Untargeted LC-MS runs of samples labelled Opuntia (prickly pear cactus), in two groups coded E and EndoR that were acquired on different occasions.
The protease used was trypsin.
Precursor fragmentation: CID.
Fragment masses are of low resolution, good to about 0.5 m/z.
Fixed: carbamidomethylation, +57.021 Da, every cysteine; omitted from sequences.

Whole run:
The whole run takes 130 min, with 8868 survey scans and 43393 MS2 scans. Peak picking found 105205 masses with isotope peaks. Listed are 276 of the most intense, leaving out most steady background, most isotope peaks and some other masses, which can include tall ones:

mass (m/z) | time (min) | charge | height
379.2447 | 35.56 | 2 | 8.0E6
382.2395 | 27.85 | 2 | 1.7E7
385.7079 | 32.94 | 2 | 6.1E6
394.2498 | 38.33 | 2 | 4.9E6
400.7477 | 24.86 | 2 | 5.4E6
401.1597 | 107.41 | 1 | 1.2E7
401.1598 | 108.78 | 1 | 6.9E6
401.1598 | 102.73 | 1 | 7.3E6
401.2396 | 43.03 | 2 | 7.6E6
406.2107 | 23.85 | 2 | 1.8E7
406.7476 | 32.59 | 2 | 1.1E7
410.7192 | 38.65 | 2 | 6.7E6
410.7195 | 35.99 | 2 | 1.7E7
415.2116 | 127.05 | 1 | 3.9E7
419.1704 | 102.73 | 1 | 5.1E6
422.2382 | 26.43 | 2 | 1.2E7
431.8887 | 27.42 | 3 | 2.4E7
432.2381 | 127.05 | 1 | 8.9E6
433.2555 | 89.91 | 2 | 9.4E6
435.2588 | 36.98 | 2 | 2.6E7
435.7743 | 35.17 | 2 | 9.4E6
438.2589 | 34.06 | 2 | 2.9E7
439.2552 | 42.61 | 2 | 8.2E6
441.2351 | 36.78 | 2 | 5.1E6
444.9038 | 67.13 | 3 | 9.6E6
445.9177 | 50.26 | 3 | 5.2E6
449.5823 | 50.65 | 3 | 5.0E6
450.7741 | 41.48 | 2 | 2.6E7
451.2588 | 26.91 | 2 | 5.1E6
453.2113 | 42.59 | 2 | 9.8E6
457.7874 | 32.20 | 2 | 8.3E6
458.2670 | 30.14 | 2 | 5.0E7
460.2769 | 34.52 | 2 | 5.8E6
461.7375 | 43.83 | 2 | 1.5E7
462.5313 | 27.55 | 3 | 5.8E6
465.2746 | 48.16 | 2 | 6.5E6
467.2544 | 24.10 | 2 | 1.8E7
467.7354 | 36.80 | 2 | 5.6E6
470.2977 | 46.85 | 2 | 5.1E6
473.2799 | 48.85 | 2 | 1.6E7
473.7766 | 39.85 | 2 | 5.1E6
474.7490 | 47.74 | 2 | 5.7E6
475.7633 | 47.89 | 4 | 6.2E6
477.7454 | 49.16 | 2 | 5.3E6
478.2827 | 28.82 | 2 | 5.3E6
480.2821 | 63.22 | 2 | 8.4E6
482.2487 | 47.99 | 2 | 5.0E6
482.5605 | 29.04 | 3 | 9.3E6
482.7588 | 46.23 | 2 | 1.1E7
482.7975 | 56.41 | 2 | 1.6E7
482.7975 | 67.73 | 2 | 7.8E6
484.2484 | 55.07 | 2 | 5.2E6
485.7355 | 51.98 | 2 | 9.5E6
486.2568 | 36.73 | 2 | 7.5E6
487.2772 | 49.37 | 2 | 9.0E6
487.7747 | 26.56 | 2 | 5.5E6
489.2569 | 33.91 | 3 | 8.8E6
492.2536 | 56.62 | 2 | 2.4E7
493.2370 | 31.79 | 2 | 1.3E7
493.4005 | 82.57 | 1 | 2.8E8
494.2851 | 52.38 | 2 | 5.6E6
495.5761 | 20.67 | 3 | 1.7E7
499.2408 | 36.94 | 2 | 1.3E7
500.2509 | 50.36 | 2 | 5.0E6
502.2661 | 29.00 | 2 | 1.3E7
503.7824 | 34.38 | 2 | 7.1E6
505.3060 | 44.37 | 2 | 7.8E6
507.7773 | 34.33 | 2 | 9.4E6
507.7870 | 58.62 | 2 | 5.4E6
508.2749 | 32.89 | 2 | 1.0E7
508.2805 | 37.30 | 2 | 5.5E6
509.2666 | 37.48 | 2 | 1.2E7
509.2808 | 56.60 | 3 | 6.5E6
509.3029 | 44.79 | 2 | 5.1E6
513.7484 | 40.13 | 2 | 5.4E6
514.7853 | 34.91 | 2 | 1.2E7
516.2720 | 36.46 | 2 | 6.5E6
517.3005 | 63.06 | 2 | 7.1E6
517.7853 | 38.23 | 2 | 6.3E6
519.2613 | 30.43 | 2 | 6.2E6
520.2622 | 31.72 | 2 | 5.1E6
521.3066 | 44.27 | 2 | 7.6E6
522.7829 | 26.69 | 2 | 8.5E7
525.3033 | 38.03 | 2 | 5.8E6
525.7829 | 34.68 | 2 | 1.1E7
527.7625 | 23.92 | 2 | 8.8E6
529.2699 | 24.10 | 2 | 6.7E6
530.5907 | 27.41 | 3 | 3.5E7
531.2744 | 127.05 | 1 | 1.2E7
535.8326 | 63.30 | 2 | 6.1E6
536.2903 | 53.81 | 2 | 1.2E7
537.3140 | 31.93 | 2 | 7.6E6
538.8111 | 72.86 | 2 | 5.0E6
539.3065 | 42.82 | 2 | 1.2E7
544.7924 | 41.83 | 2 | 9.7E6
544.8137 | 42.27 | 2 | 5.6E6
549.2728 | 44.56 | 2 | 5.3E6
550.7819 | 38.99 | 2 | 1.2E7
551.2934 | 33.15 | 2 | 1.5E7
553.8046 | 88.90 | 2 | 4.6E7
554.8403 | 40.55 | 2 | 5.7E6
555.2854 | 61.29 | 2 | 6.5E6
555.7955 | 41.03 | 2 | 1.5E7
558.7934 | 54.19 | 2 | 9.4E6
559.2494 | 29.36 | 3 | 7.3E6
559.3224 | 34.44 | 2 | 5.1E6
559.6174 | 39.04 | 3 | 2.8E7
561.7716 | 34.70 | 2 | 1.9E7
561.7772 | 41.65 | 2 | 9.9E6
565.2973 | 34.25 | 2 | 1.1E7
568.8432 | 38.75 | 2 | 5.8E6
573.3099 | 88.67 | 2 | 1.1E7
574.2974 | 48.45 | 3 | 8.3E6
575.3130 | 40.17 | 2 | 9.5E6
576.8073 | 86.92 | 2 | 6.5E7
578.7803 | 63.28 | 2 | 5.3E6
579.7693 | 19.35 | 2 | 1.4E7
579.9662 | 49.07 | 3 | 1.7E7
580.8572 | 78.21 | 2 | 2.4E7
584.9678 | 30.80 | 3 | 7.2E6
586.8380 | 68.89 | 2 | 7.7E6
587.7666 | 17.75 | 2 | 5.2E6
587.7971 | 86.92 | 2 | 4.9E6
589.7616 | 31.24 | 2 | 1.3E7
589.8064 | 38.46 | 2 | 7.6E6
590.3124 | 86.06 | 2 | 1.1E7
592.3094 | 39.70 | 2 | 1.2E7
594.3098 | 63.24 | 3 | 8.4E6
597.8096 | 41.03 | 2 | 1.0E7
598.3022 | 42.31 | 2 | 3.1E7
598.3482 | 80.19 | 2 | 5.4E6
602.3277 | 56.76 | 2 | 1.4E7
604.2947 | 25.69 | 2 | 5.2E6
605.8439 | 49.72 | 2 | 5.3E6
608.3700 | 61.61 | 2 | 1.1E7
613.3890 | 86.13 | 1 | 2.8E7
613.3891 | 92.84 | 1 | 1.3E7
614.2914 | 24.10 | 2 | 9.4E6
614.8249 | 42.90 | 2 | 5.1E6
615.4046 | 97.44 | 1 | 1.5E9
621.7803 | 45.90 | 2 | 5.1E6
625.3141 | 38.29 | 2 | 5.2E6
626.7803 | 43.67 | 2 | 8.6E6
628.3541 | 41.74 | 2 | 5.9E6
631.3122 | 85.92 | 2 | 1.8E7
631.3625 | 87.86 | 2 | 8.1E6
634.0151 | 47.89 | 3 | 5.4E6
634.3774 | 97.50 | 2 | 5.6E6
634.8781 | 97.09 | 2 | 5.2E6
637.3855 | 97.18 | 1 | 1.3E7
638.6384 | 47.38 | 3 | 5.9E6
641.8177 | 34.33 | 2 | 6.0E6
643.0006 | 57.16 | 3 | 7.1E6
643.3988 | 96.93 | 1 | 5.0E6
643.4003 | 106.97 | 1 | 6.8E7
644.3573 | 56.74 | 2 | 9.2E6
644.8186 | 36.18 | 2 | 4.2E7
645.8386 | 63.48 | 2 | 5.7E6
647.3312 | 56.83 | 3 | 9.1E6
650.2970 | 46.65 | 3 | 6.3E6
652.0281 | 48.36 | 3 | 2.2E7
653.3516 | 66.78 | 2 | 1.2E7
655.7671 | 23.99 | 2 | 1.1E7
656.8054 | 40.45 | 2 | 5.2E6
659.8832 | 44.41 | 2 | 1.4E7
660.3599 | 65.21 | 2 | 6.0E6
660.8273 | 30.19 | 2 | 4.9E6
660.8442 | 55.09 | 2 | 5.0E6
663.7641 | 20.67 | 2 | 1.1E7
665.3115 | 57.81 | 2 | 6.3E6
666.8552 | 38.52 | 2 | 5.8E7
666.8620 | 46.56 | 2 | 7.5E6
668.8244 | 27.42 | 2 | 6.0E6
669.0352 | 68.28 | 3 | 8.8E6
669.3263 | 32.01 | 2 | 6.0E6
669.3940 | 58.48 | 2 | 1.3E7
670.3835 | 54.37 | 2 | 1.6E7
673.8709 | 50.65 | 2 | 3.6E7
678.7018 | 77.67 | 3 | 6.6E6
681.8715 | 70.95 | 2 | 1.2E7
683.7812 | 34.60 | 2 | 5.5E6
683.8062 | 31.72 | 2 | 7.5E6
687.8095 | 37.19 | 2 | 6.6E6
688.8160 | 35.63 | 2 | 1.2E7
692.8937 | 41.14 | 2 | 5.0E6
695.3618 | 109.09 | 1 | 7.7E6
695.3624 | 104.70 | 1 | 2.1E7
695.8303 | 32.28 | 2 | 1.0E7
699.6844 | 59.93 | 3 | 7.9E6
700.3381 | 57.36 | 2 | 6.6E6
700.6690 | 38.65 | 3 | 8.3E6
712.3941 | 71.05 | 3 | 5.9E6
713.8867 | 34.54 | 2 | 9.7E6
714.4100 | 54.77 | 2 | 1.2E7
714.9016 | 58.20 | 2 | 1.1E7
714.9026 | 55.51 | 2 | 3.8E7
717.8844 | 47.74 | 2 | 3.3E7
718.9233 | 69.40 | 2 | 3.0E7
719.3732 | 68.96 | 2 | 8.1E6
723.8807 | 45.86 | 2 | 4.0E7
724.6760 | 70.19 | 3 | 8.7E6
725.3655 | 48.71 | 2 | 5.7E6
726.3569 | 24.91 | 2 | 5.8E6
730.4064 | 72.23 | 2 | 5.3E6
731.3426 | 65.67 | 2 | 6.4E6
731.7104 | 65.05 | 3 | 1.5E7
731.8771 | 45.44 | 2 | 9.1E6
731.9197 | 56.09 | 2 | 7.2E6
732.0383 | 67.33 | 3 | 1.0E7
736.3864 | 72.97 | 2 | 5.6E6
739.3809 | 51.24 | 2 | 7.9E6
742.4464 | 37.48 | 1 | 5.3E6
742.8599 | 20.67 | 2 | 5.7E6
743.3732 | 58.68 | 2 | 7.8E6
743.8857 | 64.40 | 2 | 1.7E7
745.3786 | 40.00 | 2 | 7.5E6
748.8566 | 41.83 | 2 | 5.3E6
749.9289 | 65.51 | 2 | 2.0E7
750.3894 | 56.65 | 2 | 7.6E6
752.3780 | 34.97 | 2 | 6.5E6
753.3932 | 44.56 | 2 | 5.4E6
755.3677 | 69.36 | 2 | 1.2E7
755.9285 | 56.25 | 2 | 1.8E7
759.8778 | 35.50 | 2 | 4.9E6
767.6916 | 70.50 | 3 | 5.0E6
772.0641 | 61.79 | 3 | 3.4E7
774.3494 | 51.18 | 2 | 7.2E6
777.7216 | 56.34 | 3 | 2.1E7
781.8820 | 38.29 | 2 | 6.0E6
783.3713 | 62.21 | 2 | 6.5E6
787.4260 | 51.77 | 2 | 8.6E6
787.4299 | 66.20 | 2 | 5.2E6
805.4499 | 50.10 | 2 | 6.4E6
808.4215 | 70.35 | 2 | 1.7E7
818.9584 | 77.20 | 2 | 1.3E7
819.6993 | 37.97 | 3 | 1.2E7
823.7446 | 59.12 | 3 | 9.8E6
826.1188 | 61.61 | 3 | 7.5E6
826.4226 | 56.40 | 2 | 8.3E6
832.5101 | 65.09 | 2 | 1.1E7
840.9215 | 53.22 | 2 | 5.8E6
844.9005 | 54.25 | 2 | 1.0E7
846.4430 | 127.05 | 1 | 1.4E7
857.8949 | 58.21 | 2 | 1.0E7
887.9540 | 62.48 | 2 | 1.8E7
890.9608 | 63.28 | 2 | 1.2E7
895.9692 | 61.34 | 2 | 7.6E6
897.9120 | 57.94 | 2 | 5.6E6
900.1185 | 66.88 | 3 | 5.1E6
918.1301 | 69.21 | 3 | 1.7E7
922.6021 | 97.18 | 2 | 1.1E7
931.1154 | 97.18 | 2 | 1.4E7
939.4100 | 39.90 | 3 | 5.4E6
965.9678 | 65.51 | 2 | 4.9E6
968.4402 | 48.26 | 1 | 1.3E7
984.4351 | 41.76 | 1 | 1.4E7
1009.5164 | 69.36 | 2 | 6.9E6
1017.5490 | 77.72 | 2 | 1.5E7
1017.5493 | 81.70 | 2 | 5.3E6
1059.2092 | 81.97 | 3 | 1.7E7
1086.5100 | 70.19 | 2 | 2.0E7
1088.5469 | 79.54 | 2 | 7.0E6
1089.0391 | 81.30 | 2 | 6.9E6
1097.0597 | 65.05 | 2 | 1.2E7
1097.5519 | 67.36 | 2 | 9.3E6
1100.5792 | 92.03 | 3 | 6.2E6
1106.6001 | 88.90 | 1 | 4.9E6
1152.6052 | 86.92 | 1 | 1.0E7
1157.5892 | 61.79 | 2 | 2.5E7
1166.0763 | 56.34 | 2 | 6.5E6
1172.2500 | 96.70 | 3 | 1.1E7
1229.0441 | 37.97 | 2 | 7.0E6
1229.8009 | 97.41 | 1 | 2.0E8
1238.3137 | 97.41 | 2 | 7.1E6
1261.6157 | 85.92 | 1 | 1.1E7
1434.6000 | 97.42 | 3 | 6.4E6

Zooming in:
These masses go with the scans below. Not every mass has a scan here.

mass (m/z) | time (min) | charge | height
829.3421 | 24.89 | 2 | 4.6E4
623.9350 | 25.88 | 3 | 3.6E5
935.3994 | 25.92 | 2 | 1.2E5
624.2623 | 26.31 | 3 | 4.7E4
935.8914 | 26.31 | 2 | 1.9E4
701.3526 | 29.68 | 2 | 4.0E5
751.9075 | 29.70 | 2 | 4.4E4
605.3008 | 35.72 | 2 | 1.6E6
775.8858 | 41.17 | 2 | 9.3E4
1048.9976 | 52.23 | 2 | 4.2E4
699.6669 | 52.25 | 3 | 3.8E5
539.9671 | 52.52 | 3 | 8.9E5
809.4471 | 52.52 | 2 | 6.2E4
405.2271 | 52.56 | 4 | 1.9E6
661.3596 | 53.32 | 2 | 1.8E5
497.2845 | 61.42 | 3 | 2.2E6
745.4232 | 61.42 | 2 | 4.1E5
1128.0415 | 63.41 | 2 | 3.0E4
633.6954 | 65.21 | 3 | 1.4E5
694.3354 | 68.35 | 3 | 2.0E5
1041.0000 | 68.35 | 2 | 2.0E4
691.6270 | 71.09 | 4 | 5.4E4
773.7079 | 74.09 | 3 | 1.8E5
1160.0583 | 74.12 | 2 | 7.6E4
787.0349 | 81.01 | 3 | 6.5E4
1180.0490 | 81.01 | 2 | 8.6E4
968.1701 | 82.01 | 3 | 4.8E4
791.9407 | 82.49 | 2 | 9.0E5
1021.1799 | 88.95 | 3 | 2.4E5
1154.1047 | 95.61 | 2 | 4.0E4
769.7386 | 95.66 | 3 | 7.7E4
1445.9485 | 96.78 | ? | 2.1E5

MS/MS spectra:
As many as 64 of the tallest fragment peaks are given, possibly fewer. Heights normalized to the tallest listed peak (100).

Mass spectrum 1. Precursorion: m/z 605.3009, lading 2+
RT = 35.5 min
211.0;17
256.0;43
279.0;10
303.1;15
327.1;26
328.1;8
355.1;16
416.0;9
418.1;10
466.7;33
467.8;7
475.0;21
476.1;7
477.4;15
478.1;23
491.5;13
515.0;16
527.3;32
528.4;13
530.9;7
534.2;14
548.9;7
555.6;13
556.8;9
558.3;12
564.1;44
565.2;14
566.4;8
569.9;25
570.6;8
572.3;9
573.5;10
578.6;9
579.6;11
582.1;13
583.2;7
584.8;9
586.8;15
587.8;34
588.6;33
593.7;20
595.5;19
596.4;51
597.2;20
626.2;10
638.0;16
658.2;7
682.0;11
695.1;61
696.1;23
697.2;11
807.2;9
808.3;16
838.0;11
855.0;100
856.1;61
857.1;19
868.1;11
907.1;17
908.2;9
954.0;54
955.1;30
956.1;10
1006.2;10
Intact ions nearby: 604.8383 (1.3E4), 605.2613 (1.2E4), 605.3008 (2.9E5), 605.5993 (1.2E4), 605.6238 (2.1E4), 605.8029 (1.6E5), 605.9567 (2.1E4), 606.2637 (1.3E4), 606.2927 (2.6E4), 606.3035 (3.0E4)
Identified fragments: {"b_3": 256.0, "y_3": 303.1, "a_4": 327.1, "b_4": 355.1, "y_4": 418.1, "y_5": 475.0, "y_5 iso1": 476.1, "b_5": 515.0, "y_10^2+": 527.3, "y_11^2+": 555.6, "precursor-18^2+": 596.4, "y_6": 638.0, "y_7": 695.1, "y_7 iso1": 696.1, "y_8": 855.0, "y_8 iso1": 856.1, "b_9": 907.1, "b_9 iso1": 908.2, "y_9": 954.0, "y_9 iso1": 955.1, "b_10": 1006.2}
Best candidate: VGVVCGYGDVGK 0.99

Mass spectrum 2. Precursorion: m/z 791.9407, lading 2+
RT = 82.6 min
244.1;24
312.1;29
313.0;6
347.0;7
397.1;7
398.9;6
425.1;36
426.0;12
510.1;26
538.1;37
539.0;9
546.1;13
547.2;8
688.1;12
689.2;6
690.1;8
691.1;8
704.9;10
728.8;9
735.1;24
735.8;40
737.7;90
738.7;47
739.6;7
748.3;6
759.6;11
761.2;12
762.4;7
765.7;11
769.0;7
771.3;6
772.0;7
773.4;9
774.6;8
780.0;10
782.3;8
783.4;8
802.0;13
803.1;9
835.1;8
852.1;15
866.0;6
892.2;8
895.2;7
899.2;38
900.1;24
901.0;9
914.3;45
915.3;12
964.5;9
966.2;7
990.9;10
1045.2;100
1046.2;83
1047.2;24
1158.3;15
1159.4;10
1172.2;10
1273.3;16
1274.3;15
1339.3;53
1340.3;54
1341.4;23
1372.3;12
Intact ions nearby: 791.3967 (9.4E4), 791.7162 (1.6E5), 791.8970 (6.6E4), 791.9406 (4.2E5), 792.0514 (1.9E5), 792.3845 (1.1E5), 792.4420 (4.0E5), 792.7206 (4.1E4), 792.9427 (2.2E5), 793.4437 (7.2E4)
Identified fragments: {"y_2": 244.1, "a_4": 397.1, "b_4": 425.1, "b_4 iso1": 426.0, "a_5": 510.1, "b_5": 538.1, "b_5 iso1": 539.0, "y_6": 688.1, "y_6 iso1": 689.2, "y_13^2+": 735.8, "b_7": 748.3, "y_7": 835.1, "b_8": 895.2, "y_9": 1045.2, "y_9 iso1": 1046.2, "y_10": 1158.3, "y_10 iso1": 1159.4, "y_11": 1273.3, "y_11 iso1": 1274.3, "b_12": 1339.3, "b_12 iso1": 1340.3, "y_12": 1372.3}
Best candidate: LPVDLPLFSEIDPK 0.99

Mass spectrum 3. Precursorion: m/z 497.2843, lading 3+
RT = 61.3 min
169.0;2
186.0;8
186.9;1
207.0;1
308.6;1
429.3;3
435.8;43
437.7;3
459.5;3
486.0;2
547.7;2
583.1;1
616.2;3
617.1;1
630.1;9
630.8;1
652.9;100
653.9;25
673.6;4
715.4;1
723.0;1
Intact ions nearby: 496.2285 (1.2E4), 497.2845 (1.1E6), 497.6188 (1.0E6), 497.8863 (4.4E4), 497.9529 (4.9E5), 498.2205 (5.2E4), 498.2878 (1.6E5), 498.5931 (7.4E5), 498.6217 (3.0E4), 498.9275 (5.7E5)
Identified fragments: {"b_2": 186.0, "y_11^3+": 435.8, "b_8^2+": 437.7, "y_9^2+": 547.7, "y_11^2+": 652.9}
Best candidate: ANPIDHLLLENLK 0.90

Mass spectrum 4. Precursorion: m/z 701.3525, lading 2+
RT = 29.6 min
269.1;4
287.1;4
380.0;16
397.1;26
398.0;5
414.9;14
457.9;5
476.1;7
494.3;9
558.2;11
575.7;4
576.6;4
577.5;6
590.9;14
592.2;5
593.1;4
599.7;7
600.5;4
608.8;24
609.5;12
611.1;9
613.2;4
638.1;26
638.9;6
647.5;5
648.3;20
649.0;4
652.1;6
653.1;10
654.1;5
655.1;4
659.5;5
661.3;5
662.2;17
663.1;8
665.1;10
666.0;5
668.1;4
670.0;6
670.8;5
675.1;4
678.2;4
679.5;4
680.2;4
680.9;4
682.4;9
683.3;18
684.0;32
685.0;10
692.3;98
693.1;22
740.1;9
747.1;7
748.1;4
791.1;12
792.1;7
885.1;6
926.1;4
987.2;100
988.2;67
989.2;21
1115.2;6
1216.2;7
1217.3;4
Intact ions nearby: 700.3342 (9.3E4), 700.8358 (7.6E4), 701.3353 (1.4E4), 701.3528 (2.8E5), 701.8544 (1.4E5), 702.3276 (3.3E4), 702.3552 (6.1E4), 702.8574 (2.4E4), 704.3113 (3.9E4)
Identified fragments: {"b_3-18": 269.1, "b_3": 287.1, "b_4-18": 397.1, "b_4": 414.9, "y_4": 476.1, "y_9^2+": 494.3, "y_10^2+": 558.2, "y_5": 590.9, "y_11^2+": 608.8, "b_6": 611.1, "y_6": 662.2, "y_6 iso1": 663.1, "precursor-18^2+": 692.3, "b_7": 740.1, "y_7": 791.1, "y_7 iso1": 792.1, "b_9": 926.1, "y_9": 987.2, "y_9 iso1": 988.2, "y_10": 1115.2}
Best candidate: GQTQPVEADSLTR 0.99

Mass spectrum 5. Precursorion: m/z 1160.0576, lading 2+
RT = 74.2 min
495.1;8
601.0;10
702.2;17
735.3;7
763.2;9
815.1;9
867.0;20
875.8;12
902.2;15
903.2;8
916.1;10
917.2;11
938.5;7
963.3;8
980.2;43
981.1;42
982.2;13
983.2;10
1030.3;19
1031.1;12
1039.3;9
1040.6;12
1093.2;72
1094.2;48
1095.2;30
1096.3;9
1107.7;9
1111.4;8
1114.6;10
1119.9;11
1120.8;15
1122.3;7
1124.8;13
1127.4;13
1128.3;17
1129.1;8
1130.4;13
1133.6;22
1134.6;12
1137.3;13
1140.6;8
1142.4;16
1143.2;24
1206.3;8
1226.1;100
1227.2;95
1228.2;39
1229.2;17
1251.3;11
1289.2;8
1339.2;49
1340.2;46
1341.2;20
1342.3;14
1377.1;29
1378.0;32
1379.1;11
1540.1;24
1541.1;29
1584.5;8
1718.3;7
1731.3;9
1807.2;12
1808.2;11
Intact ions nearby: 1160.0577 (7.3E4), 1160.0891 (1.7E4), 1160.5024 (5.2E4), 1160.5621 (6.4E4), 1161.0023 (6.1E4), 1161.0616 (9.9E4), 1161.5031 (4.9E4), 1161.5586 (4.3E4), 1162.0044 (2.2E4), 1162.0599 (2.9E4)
Identified fragments: {"b_6-18": 702.2, "y_7": 815.1, "b_7": 867.0, "y_8": 902.2, "y_8 iso1": 903.2, "y_17^2+": 938.5, "b_8-17": 963.3, "b_8": 980.2, "y_10": 1030.3, "y_10 iso1": 1031.1, "b_9": 1093.2, "b_9 iso1": 1094.2, "y_11-18": 1111.4, "y_12": 1226.1, "y_12 iso1": 1227.2, "b_11": 1289.2, "y_13": 1339.2, "y_13 iso1": 1340.2}
Best candidate: LAMQEFM[Oxidation]ILPVGASSFSEAM[Oxidation]K 0.65; or LAM[Oxidation]QEFMILPVGASSFSEAM[Oxidation]K 0.25

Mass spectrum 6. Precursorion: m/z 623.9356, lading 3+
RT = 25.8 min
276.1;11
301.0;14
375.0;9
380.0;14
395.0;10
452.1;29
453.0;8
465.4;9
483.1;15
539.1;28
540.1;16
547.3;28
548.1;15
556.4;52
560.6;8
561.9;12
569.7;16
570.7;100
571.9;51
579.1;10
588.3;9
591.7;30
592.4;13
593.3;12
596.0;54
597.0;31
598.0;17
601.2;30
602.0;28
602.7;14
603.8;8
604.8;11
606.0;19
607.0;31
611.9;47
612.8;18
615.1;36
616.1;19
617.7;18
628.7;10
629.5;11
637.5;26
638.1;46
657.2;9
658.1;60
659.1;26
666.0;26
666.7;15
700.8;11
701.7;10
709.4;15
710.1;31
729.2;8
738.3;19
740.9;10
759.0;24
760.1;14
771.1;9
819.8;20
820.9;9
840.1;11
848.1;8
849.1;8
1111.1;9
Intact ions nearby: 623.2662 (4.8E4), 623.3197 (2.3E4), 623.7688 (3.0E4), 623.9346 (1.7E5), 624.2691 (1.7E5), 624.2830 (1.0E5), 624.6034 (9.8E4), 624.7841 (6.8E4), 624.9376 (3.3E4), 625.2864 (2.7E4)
Identified fragments: {"y_7^2+": 380.0, "y_3": 395.0, "y_4": 452.1, "y_4 iso1": 453.0, "y_5": 539.1, "b_10^2+": 556.4, "y_11^2+": 560.6, "y_6": 596.0, "b_11-18^2+": 628.7, "b_11^2+": 638.1, "b_12-18^2+": 657.2, "b_12^2+": 666.0, "b_13^2+": 710.1, "b_14^2+": 738.3, "y_7": 759.0, "y_7 iso1": 760.1, "b_15^2+": 819.8, "b_16^2+": 848.1, "b_10": 1111.1}
Best candidate: KNEYESSGSEYGSGYGR 0.99

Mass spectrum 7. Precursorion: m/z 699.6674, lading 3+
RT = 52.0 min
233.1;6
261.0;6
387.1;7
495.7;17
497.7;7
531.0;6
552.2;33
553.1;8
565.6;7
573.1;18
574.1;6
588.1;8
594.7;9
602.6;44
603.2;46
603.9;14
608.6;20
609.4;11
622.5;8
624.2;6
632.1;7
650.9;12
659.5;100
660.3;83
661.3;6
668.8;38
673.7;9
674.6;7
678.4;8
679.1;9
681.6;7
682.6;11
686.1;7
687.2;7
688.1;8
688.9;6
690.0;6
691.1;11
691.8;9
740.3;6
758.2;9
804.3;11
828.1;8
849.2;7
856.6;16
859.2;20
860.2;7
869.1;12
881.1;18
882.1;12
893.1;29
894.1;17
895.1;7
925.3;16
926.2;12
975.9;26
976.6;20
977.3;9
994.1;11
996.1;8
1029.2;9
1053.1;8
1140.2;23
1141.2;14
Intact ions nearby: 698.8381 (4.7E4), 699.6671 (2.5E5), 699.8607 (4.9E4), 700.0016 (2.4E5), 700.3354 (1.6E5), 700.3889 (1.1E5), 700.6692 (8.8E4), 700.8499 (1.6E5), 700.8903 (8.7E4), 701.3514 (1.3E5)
Identified fragments: {"b_2-18": 261.0, "b_9^2+": 495.7, "y_8^2+": 497.7, "b_4": 531.0, "b_10^2+": 552.2, "y_10^2+": 603.2, "y_12^2+": 687.2, "b_14^2+ or b_7-18": 804.3, "b_15^2+": 869.1, "y_7": 881.1, "y_7 iso1": 882.1, "b_16^2+": 925.3, "b_17^2+": 975.9}
Best candidate: DYHDPPPAPLIDM[Oxidation]EELTK 0.99

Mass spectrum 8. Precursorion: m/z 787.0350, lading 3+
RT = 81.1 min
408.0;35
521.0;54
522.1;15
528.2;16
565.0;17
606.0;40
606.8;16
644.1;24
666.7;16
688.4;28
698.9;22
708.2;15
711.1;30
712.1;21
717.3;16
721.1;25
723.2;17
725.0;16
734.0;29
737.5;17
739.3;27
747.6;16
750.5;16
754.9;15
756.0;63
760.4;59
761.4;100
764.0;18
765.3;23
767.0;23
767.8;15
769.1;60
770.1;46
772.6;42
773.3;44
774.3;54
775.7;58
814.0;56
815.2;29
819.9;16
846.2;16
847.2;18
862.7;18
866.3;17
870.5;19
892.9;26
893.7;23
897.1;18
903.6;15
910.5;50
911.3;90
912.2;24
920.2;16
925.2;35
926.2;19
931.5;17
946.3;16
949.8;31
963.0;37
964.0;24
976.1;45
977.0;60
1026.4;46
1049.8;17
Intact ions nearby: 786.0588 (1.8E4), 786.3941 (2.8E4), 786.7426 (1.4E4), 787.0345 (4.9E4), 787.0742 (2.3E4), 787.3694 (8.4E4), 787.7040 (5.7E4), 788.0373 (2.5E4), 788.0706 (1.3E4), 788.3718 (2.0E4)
Identified fragments: {"y_3": 408.0, "y_4": 521.0, "y_4 iso1": 522.1, "y_13^2+": 698.9, "y_6": 721.1, "b_6": 734.0, "y_14^2+": 756.0, "b_15^2+": 819.9, "y_16^2+": 862.7, "y_17^2+ or b_17^2+": 920.2, "y_8": 925.2, "y_8 iso1": 926.2, "b_8": 963.0, "b_8 iso1": 964.0, "b_18^2+": 976.1, "b_19^2+": 1049.8}
Best candidate: FGEWDVNDPSSAEGFTVIFNK 0.85; or FGEWDVNDPASAEGYTVIFNK 0.10

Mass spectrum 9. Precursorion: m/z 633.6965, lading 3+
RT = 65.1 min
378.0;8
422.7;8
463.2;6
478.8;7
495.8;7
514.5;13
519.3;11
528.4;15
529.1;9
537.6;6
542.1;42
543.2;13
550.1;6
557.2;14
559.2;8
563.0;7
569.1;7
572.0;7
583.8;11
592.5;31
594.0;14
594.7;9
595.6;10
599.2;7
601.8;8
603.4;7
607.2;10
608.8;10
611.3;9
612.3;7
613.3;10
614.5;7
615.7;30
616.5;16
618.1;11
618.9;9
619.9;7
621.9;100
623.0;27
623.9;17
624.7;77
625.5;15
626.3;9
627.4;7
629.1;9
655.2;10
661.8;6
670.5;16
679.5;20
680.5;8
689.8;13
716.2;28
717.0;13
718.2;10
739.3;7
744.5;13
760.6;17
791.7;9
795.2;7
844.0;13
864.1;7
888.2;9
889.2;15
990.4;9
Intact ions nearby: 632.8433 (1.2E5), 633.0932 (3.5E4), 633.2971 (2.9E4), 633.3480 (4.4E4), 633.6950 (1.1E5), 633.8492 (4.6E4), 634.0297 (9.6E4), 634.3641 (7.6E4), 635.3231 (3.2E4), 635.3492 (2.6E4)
Identified fragments: {"y_8^2+": 422.7, "b_9^2+": 528.4, "y_5": 542.1, "y_5 iso1": 543.2, "b_10^2+": 592.5, "y_11^2+": 603.4, "y_6": 629.1, "b_12^2+": 679.5, "y_7 or y_13^2+": 716.2, "b_14^2+": 791.7, "b_7": 795.2}
Best candidate: ELKPLLTFLQSSPQAAR 0.99

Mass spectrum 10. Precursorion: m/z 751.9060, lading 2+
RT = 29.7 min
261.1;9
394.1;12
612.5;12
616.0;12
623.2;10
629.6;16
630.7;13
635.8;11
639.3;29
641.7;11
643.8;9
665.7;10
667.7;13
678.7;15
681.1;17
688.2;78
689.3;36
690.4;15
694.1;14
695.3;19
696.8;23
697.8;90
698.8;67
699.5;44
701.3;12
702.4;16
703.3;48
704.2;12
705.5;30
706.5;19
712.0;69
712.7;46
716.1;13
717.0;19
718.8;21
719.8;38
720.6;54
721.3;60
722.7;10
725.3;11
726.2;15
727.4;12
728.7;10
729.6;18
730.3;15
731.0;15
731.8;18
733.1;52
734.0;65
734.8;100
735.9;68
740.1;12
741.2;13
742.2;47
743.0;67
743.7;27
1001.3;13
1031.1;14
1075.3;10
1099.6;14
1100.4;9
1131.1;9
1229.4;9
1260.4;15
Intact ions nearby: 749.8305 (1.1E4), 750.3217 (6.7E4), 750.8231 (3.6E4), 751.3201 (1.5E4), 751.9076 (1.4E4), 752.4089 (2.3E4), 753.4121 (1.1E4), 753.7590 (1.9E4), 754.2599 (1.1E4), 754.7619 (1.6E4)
Identified fragments: {"y_12^2+": 688.2, "y_6": 729.6, "precursor-18^2+": 743.0, "b_10": 1099.6}
Best candidate: KDVESQSLLVEQK 0.40; or SLNLAAESSRRGNK 0.05

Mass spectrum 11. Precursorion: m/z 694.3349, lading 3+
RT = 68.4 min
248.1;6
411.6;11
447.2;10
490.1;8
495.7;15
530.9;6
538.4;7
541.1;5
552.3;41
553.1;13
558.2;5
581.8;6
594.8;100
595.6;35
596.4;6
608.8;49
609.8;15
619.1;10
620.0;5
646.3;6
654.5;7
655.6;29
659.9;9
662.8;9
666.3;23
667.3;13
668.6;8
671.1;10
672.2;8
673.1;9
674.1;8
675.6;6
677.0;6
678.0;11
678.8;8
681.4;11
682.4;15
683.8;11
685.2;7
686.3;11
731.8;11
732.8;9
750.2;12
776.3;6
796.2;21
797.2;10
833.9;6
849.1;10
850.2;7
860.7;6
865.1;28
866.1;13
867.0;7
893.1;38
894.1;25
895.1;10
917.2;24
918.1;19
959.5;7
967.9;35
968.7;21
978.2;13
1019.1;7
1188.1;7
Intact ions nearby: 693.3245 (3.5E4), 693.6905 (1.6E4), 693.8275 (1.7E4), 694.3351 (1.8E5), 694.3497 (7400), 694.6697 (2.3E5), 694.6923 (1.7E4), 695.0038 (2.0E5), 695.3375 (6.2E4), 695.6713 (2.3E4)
Against scan 7, the neutral mass is about 16.00 Da lighter. The peaks in common include that scan's b_4, b_9^2+ and b_10^2+. Shifted by that mass, divided by the ion's charge: scan 7's b_15^2+ to 860.7, b_16^2+ to 917.2, b_17^2+ to 967.9, y_7 to 865.1, y_10^2+ to 594.8.
Identified fragments: {"y_2": 248.1, "b_7^2+": 411.6, "b_8^2+": 447.2, "y_4": 490.1, "b_9^2+": 495.7, "b_4": 530.9, "b_10^2+": 552.3, "y_10^2+": 594.8, "b_11^2+": 608.8, "y_5": 619.1, "b_12^2+": 666.3, "b_13^2+": 731.8, "y_6": 750.2, "b_14^2+": 796.2, "b_15^2+": 860.7, "y_7": 865.1, "y_7 iso1": 866.1, "b_8": 893.1, "b_8 iso1": 894.1, "b_16^2+": 917.2, "b_17^2+": 967.9, "y_8": 978.2}
Best candidate: DYHDPPPAPLIDMEELTK 0.99

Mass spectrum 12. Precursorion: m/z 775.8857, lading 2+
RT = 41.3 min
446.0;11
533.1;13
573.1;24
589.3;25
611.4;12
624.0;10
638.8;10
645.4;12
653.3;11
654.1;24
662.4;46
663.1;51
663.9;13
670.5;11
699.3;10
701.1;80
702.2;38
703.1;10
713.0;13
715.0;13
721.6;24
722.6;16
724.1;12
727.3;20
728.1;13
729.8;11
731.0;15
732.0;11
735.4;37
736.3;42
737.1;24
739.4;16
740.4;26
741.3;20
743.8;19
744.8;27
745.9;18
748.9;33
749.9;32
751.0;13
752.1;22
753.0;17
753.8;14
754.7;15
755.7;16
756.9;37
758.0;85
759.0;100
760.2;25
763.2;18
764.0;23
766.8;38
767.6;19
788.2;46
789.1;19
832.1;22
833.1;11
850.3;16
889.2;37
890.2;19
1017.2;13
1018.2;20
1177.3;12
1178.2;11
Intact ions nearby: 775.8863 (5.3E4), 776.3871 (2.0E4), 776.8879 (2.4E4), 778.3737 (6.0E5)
Identified fragments: {"y_4": 446.0, "y_5": 533.1, "y_11^2+": 589.3, "y_12^2+": 663.1, "y_7": 701.1, "y_7 iso1": 702.2, "b_6": 763.2, "precursor-18^2+": 766.8, "y_8": 788.2, "y_8 iso1": 789.1, "b_7": 850.3, "y_9": 889.2, "y_9 iso1": 890.2, "y_10": 1017.2, "b_9": 1018.2, "y_11": 1177.3}
Best candidate: ILFCQTSPASAEAR 0.99

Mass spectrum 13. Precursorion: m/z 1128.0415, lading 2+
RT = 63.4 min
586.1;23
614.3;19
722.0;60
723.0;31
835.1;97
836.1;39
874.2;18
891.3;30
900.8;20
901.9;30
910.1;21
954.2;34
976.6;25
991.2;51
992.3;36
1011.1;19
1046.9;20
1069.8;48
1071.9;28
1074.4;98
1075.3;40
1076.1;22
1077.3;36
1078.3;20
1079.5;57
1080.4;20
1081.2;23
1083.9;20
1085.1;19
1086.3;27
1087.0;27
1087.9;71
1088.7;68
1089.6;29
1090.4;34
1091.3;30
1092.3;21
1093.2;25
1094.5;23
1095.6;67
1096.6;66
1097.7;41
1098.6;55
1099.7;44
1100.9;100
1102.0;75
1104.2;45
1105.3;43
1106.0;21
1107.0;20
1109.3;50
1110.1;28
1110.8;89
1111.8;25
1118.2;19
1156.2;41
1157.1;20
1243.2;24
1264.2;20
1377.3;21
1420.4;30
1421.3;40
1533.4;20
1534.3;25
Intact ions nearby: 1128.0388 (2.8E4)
Identified fragments: no ion series assigned
Best candidate: unknown

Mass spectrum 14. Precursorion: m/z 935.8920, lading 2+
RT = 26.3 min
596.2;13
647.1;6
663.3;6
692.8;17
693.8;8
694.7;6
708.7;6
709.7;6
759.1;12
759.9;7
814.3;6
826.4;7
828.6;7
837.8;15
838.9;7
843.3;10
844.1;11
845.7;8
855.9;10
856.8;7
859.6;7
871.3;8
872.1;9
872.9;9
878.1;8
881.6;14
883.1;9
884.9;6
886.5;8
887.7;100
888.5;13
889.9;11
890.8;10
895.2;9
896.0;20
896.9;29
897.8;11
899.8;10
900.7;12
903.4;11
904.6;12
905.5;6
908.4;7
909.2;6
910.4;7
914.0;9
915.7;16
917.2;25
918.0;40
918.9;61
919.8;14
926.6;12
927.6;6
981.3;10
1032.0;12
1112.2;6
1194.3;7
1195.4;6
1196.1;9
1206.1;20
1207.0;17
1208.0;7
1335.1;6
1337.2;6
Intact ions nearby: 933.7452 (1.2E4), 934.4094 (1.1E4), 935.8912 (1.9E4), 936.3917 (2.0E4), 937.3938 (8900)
Identified fragments: {"y_6": 596.2, "b_5-18": 647.1, "y_7": 759.1, "y_7 iso1": 759.9, "y_15^2+": 814.3, "b_8-18": 878.1, "b_8": 896.0, "precursor-18^2+": 926.6, "y_10": 1032.0, "b_10": 1112.2, "y_12": 1206.1, "y_12 iso1": 1207.0}
Best candidate: KN[Deamidated]EYESSGSEYGSGYGR 0.95

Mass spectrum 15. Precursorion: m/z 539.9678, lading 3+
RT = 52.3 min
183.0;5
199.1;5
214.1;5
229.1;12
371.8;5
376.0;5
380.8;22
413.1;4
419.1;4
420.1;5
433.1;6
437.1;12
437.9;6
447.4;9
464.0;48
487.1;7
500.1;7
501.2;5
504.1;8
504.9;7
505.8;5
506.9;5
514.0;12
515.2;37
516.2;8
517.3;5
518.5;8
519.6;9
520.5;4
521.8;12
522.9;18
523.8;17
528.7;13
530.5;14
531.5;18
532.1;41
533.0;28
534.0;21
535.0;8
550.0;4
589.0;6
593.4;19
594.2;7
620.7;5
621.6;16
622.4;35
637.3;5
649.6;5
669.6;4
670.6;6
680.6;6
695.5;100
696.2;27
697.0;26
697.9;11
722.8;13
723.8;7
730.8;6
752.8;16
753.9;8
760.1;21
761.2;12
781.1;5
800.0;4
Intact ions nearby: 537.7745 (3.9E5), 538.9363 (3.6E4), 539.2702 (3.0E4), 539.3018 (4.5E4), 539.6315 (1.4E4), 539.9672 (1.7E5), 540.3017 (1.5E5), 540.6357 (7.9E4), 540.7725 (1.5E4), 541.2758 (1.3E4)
Identified fragments: {"b_2": 229.1, "b_3": 376.0, "y_6^2+": 380.8, "y_3": 413.1, "b_4": 433.1, "y_7^2+": 437.1, "y_13^3+": 464.0, "b_5-18": 514.0, "y_9^2+": 515.2, "b_5": 532.1, "y_4": 550.0, "b_6": 589.0, "y_11^2+": 593.4, "y_12^2+": 621.6, "y_13^2+": 695.5, "b_14^2+": 722.8, "y_14^2+": 752.8, "y_6": 760.1, "y_6 iso1": 761.2}
Best candidate: LDFGVGGVIPIHTHR 0.99

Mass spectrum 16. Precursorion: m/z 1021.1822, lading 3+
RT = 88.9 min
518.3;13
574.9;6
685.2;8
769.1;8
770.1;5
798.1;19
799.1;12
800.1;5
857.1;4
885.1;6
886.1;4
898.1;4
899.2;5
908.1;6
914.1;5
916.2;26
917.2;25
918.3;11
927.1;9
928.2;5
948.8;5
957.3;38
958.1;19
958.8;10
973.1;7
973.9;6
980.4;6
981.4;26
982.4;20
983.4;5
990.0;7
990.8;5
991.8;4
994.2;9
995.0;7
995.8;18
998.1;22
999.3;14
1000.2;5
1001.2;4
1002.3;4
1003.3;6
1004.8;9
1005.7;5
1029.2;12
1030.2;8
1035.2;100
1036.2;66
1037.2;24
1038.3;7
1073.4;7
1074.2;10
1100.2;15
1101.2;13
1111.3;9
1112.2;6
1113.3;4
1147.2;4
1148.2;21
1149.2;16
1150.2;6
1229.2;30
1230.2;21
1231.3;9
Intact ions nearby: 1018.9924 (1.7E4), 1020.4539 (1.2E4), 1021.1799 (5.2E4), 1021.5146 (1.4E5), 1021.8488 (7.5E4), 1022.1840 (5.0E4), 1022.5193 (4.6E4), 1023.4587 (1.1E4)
Identified fragments: {"b_8": 769.1, "b_8 iso1": 770.1, "b_9-18": 898.1, "b_9": 916.2, "b_20^2+": 957.3, "y_19^2+": 981.4, "b_21-18^2+": 1004.8, "b_10": 1029.2, "b_10 iso1": 1030.2, "y_9": 1035.2, "y_9 iso1": 1036.2, "y_21^2+": 1073.4, "b_11": 1100.2, "b_11 iso1": 1101.2, "b_23^2+": 1111.3, "y_10": 1148.2, "y_10 iso1": 1149.2, "b_12": 1229.2, "b_12 iso1": 1230.2}
Best candidate: EGPETIAAFIAEPVM[Oxidation]GAGGVIPPPATYFDK 0.60

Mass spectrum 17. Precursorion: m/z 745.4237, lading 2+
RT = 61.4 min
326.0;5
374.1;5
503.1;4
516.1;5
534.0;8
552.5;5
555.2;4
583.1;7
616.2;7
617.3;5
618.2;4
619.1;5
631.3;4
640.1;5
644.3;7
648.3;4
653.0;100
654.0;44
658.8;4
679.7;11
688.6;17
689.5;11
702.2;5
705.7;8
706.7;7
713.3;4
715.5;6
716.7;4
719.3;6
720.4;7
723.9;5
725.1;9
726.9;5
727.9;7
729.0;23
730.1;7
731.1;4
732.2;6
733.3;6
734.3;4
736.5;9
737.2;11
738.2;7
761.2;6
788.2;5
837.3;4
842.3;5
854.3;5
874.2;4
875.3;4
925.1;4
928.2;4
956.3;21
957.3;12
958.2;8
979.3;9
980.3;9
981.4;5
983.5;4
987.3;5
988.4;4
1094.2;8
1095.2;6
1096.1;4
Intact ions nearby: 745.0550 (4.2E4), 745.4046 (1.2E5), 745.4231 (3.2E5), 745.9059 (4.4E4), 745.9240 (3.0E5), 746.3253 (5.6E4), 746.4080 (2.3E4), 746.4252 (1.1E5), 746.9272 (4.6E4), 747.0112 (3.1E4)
Identified fragments: {"y_3": 374.1, "y_4": 503.1, "y_5": 616.2, "y_11^2+": 653.0, "y_6": 729.0, "y_6 iso1": 730.1, "precursor-18^2+": 736.5, "b_7": 761.2, "y_7": 842.3, "b_8": 874.2, "y_8": 979.3, "b_9": 987.3, "y_9": 1094.2, "y_9 iso1": 1095.2}
Best candidate: ANPIDHLLLENLK 0.99

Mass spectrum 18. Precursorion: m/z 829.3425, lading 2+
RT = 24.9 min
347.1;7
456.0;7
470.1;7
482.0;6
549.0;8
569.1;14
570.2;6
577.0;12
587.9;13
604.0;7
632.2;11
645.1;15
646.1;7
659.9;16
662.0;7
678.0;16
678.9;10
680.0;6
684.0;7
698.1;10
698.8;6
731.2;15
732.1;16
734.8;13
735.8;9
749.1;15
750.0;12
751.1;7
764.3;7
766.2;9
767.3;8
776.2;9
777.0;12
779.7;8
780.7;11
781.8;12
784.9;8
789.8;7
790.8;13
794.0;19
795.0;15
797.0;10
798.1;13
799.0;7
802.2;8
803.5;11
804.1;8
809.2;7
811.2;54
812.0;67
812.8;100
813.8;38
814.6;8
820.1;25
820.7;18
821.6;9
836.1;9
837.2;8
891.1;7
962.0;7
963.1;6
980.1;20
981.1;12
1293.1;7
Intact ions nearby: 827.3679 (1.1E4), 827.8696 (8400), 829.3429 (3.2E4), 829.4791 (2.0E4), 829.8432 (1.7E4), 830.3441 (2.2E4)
Identified fragments: {"y_3": 347.1, "b_4": 549.0, "y_5": 577.0, "b_5-18": 659.9, "y_6 or b_5": 678.0, "y_7-18": 731.2, "y_7-17": 732.1, "y_14^2+ or b_6": 734.8, "y_7": 749.1, "b_7-18": 804.1, "precursor-18^2+": 820.1, "y_8": 836.1, "b_8-18": 891.1, "b_9 or y_10": 980.1}
Best candidate: [Acetyl]-M[Oxidation]EETEGSSATTEEAK 0.99

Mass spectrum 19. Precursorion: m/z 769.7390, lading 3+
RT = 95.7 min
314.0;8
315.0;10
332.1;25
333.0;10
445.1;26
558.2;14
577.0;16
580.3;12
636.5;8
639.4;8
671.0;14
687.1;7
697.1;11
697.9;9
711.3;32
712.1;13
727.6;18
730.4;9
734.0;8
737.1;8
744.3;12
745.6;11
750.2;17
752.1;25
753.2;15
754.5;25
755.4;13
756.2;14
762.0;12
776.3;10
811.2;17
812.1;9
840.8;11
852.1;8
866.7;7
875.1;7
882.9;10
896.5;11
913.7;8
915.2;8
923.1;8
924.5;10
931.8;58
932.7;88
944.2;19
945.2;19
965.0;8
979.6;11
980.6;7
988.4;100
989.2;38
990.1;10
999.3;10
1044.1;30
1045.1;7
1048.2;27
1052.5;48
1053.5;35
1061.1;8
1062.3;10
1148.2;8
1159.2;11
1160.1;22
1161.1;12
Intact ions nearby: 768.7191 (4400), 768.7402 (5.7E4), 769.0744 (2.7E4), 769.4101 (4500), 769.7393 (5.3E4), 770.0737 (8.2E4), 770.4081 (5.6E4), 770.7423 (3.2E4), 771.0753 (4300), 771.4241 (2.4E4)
Identified fragments: {"y_3-18": 314.0, "y_3-17": 315.0, "y_3": 332.1, "y_4": 445.1, "y_5": 558.2, "b_15^2+": 711.3, "y_7-17": 756.2, "b_17^2+": 811.2, "b_18^2+": 875.1, "y_18^2+": 882.9, "b_19^2+": 931.8, "b_20^2+": 988.4, "y_21^2+": 1048.2, "b_21^2+": 1052.5}
Best candidate: LVDTNGAGDAFVGGFLSQLLQGK 0.90

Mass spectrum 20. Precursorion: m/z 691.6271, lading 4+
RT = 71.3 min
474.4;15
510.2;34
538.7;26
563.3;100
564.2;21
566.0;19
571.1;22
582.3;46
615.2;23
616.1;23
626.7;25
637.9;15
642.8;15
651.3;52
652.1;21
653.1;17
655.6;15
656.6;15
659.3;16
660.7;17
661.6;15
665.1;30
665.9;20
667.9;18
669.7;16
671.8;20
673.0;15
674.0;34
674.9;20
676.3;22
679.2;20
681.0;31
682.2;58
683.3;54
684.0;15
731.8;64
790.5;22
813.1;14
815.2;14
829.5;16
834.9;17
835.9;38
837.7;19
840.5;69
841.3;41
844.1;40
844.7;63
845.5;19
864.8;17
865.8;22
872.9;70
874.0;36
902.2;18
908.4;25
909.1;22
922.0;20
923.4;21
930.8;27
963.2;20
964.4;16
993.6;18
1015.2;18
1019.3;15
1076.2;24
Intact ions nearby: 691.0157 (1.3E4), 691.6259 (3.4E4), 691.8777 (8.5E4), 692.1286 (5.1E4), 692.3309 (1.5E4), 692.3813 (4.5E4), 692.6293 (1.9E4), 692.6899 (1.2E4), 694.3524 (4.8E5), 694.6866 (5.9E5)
Identified fragments: {"b_10^2+": 510.2, "b_11^2+": 538.7, "y_17^3+": 563.3, "b_5": 566.0, "y_18^3+": 582.3, "b_14^2+": 651.3, "b_6": 665.1, "y_14^2+": 731.8, "b_18^2+": 815.2, "y_26^3+": 840.5, "y_17^2+": 844.7, "b_19^2+": 864.8, "y_18^2+": 872.9, "y_19^2+": 908.4, "y_21^2+": 993.6, "b_10": 1019.3}
Best candidate: PFPSHVIGLAGPGAGAAEVIPHIEADLK 0.99

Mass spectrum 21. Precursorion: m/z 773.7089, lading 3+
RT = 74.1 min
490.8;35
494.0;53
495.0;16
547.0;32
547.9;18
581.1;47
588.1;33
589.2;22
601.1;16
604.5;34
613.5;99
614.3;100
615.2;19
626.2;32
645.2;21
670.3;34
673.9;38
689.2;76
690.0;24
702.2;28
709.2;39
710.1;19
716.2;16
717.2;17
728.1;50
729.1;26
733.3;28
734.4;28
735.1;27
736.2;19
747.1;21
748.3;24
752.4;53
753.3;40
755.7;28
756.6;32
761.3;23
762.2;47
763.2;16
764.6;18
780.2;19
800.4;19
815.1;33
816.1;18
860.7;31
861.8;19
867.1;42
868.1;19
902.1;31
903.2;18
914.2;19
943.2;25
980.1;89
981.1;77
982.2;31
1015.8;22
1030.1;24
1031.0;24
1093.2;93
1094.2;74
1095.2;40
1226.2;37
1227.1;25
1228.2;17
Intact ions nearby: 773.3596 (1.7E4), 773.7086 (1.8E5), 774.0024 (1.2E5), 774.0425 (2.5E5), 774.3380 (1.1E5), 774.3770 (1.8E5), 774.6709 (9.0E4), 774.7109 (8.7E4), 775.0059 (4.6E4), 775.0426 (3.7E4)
Identified fragments: {"y_4": 494.0, "y_4 iso1": 495.0, "y_5": 581.1, "y_12^2+": 613.5, "b_11^2+": 645.2, "y_13^2+": 670.3, "b_12^2+": 673.9, "b_13^2+": 709.2, "y_6": 728.1, "y_6 iso1": 729.1, "y_7": 815.1, "y_7 iso1": 816.1, "b_7": 867.1, "b_7 iso1": 868.1, "y_8": 902.1, "y_8 iso1": 903.2, "b_8": 980.1, "y_10": 1030.1, "b_9": 1093.2, "b_9 iso1": 1094.2, "y_12": 1226.2, "y_12 iso1": 1227.1}
Best candidate: LAM[Oxidation]QEFMILPVGASSFSEAM[Oxidation]K 0.60; or LAMQEFM[Oxidation]ILPVGASSFSEAM[Oxidation]K 0.35

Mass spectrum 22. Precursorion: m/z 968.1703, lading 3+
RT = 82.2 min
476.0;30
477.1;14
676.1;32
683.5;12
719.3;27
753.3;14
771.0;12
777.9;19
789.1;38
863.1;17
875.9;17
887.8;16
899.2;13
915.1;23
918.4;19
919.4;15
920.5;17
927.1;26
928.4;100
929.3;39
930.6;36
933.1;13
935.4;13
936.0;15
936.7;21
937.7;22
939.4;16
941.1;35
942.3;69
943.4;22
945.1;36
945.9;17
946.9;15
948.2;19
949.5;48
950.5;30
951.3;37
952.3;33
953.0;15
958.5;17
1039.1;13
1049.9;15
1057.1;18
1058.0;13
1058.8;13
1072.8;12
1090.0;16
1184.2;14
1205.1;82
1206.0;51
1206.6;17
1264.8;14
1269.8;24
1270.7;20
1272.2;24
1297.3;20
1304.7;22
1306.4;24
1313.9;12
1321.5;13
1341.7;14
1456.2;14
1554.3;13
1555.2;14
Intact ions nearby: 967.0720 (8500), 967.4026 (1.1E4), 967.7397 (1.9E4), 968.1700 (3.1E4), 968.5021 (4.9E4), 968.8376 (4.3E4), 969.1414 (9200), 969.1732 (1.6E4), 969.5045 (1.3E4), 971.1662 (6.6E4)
Identified fragments: {"y_4": 476.0, "y_6": 676.1, "b_14-18^2+": 719.3, "b_7": 771.0, "b_15^2+": 777.9, "y_7": 789.1, "y_9": 945.1, "y_9 iso1": 945.9, "y_18^2+": 953.0, "b_11": 1184.2, "b_23-18^2+": 1205.1, "b_24^2+": 1264.8, "y_24^2+": 1272.2, "b_12": 1297.3, "b_25^2+": 1313.9}
Best candidate: FVLPENANIDAISAVCQDGVLTVTVEK 0.90

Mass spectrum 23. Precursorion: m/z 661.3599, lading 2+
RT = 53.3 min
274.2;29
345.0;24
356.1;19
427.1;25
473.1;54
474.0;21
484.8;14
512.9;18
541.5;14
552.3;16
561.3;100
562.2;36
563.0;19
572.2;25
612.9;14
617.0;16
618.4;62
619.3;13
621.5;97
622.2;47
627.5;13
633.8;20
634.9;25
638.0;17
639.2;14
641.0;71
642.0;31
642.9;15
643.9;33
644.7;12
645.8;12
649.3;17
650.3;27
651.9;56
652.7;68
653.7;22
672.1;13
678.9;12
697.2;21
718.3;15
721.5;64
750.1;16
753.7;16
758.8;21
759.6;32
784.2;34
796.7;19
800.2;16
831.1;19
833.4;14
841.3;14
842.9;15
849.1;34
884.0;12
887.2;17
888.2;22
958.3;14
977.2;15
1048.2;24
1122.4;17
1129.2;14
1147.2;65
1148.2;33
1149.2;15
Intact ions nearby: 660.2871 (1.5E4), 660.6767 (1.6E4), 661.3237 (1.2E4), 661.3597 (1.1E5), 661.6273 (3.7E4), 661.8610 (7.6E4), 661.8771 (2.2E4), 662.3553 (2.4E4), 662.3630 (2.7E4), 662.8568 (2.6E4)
Identified fragments: {"y_2": 274.2, "y_3": 345.0, "y_4": 473.1, "y_4 iso1": 474.0, "y_10^2+": 561.3, "y_5": 572.2, "precursor-18^2+": 651.9, "b_7": 750.1, "y_7": 800.2, "b_8-18": 831.1, "b_8": 849.1, "y_8": 887.2, "y_9": 958.3, "b_9": 977.2, "b_10": 1048.2, "b_11": 1147.2, "b_11 iso1": 1148.2}
Best candidate: SIYASDLVQAVR 0.99

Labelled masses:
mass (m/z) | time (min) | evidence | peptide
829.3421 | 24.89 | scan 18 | [Acetyl]-M[Oxidation]EETEGSSATTEEAK
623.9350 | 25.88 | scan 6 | KNEYESSGSEYGSGYGR
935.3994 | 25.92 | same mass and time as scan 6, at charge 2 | KNEYESSGSEYGSGYGR
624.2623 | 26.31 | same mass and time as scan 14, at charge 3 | KN[Deamidated]EYESSGSEYGSGYGR
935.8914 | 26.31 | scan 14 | KN[Deamidated]EYESSGSEYGSGYGR
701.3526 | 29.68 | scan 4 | GQTQPVEADSLTR
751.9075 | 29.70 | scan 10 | KDVESQSLLVEQK (only a guess)
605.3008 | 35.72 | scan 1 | VGVVCGYGDVGK
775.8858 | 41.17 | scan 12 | ILFCQTSPASAEAR
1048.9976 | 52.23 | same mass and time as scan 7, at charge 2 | DYHDPPPAPLIDM[Oxidation]EELTK
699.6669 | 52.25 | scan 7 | DYHDPPPAPLIDM[Oxidation]EELTK
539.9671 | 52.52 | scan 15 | LDFGVGGVIPIHTHR
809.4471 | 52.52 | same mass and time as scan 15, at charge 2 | LDFGVGGVIPIHTHR
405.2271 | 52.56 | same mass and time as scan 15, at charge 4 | LDFGVGGVIPIHTHR
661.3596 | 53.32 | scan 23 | SIYASDLVQAVR
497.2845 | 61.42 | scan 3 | ANPIDHLLLENLK
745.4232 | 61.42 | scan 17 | ANPIDHLLLENLK
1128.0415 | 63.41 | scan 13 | unknown
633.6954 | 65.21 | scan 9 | ELKPLLTFLQSSPQAAR
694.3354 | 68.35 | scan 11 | DYHDPPPAPLIDMEELTK
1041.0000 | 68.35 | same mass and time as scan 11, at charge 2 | DYHDPPPAPLIDMEELTK
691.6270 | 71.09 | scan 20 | PFPSHVIGLAGPGAGAAEVIPHIEADLK
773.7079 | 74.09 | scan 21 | LAM[Oxidation]QEFMILPVGASSFSEAM[Oxidation]K (site uncertain)
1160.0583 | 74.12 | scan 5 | LAMQEFM[Oxidation]ILPVGASSFSEAM[Oxidation]K (site uncertain)
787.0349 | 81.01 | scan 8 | FGEWDVNDPSSAEGFTVIFNK
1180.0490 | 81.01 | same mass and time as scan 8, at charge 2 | FGEWDVNDPSSAEGFTVIFNK
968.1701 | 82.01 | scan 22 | FVLPENANIDAISAVCQDGVLTVTVEK
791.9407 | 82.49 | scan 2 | LPVDLPLFSEIDPK
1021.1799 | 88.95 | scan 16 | EGPETIAAFIAEPVM[Oxidation]GAGGVIPPPATYFDK (uncertain)
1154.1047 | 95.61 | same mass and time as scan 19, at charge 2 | LVDTNGAGDAFVGGFLSQLLQGK
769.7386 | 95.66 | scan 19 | LVDTNGAGDAFVGGFLSQLLQGK
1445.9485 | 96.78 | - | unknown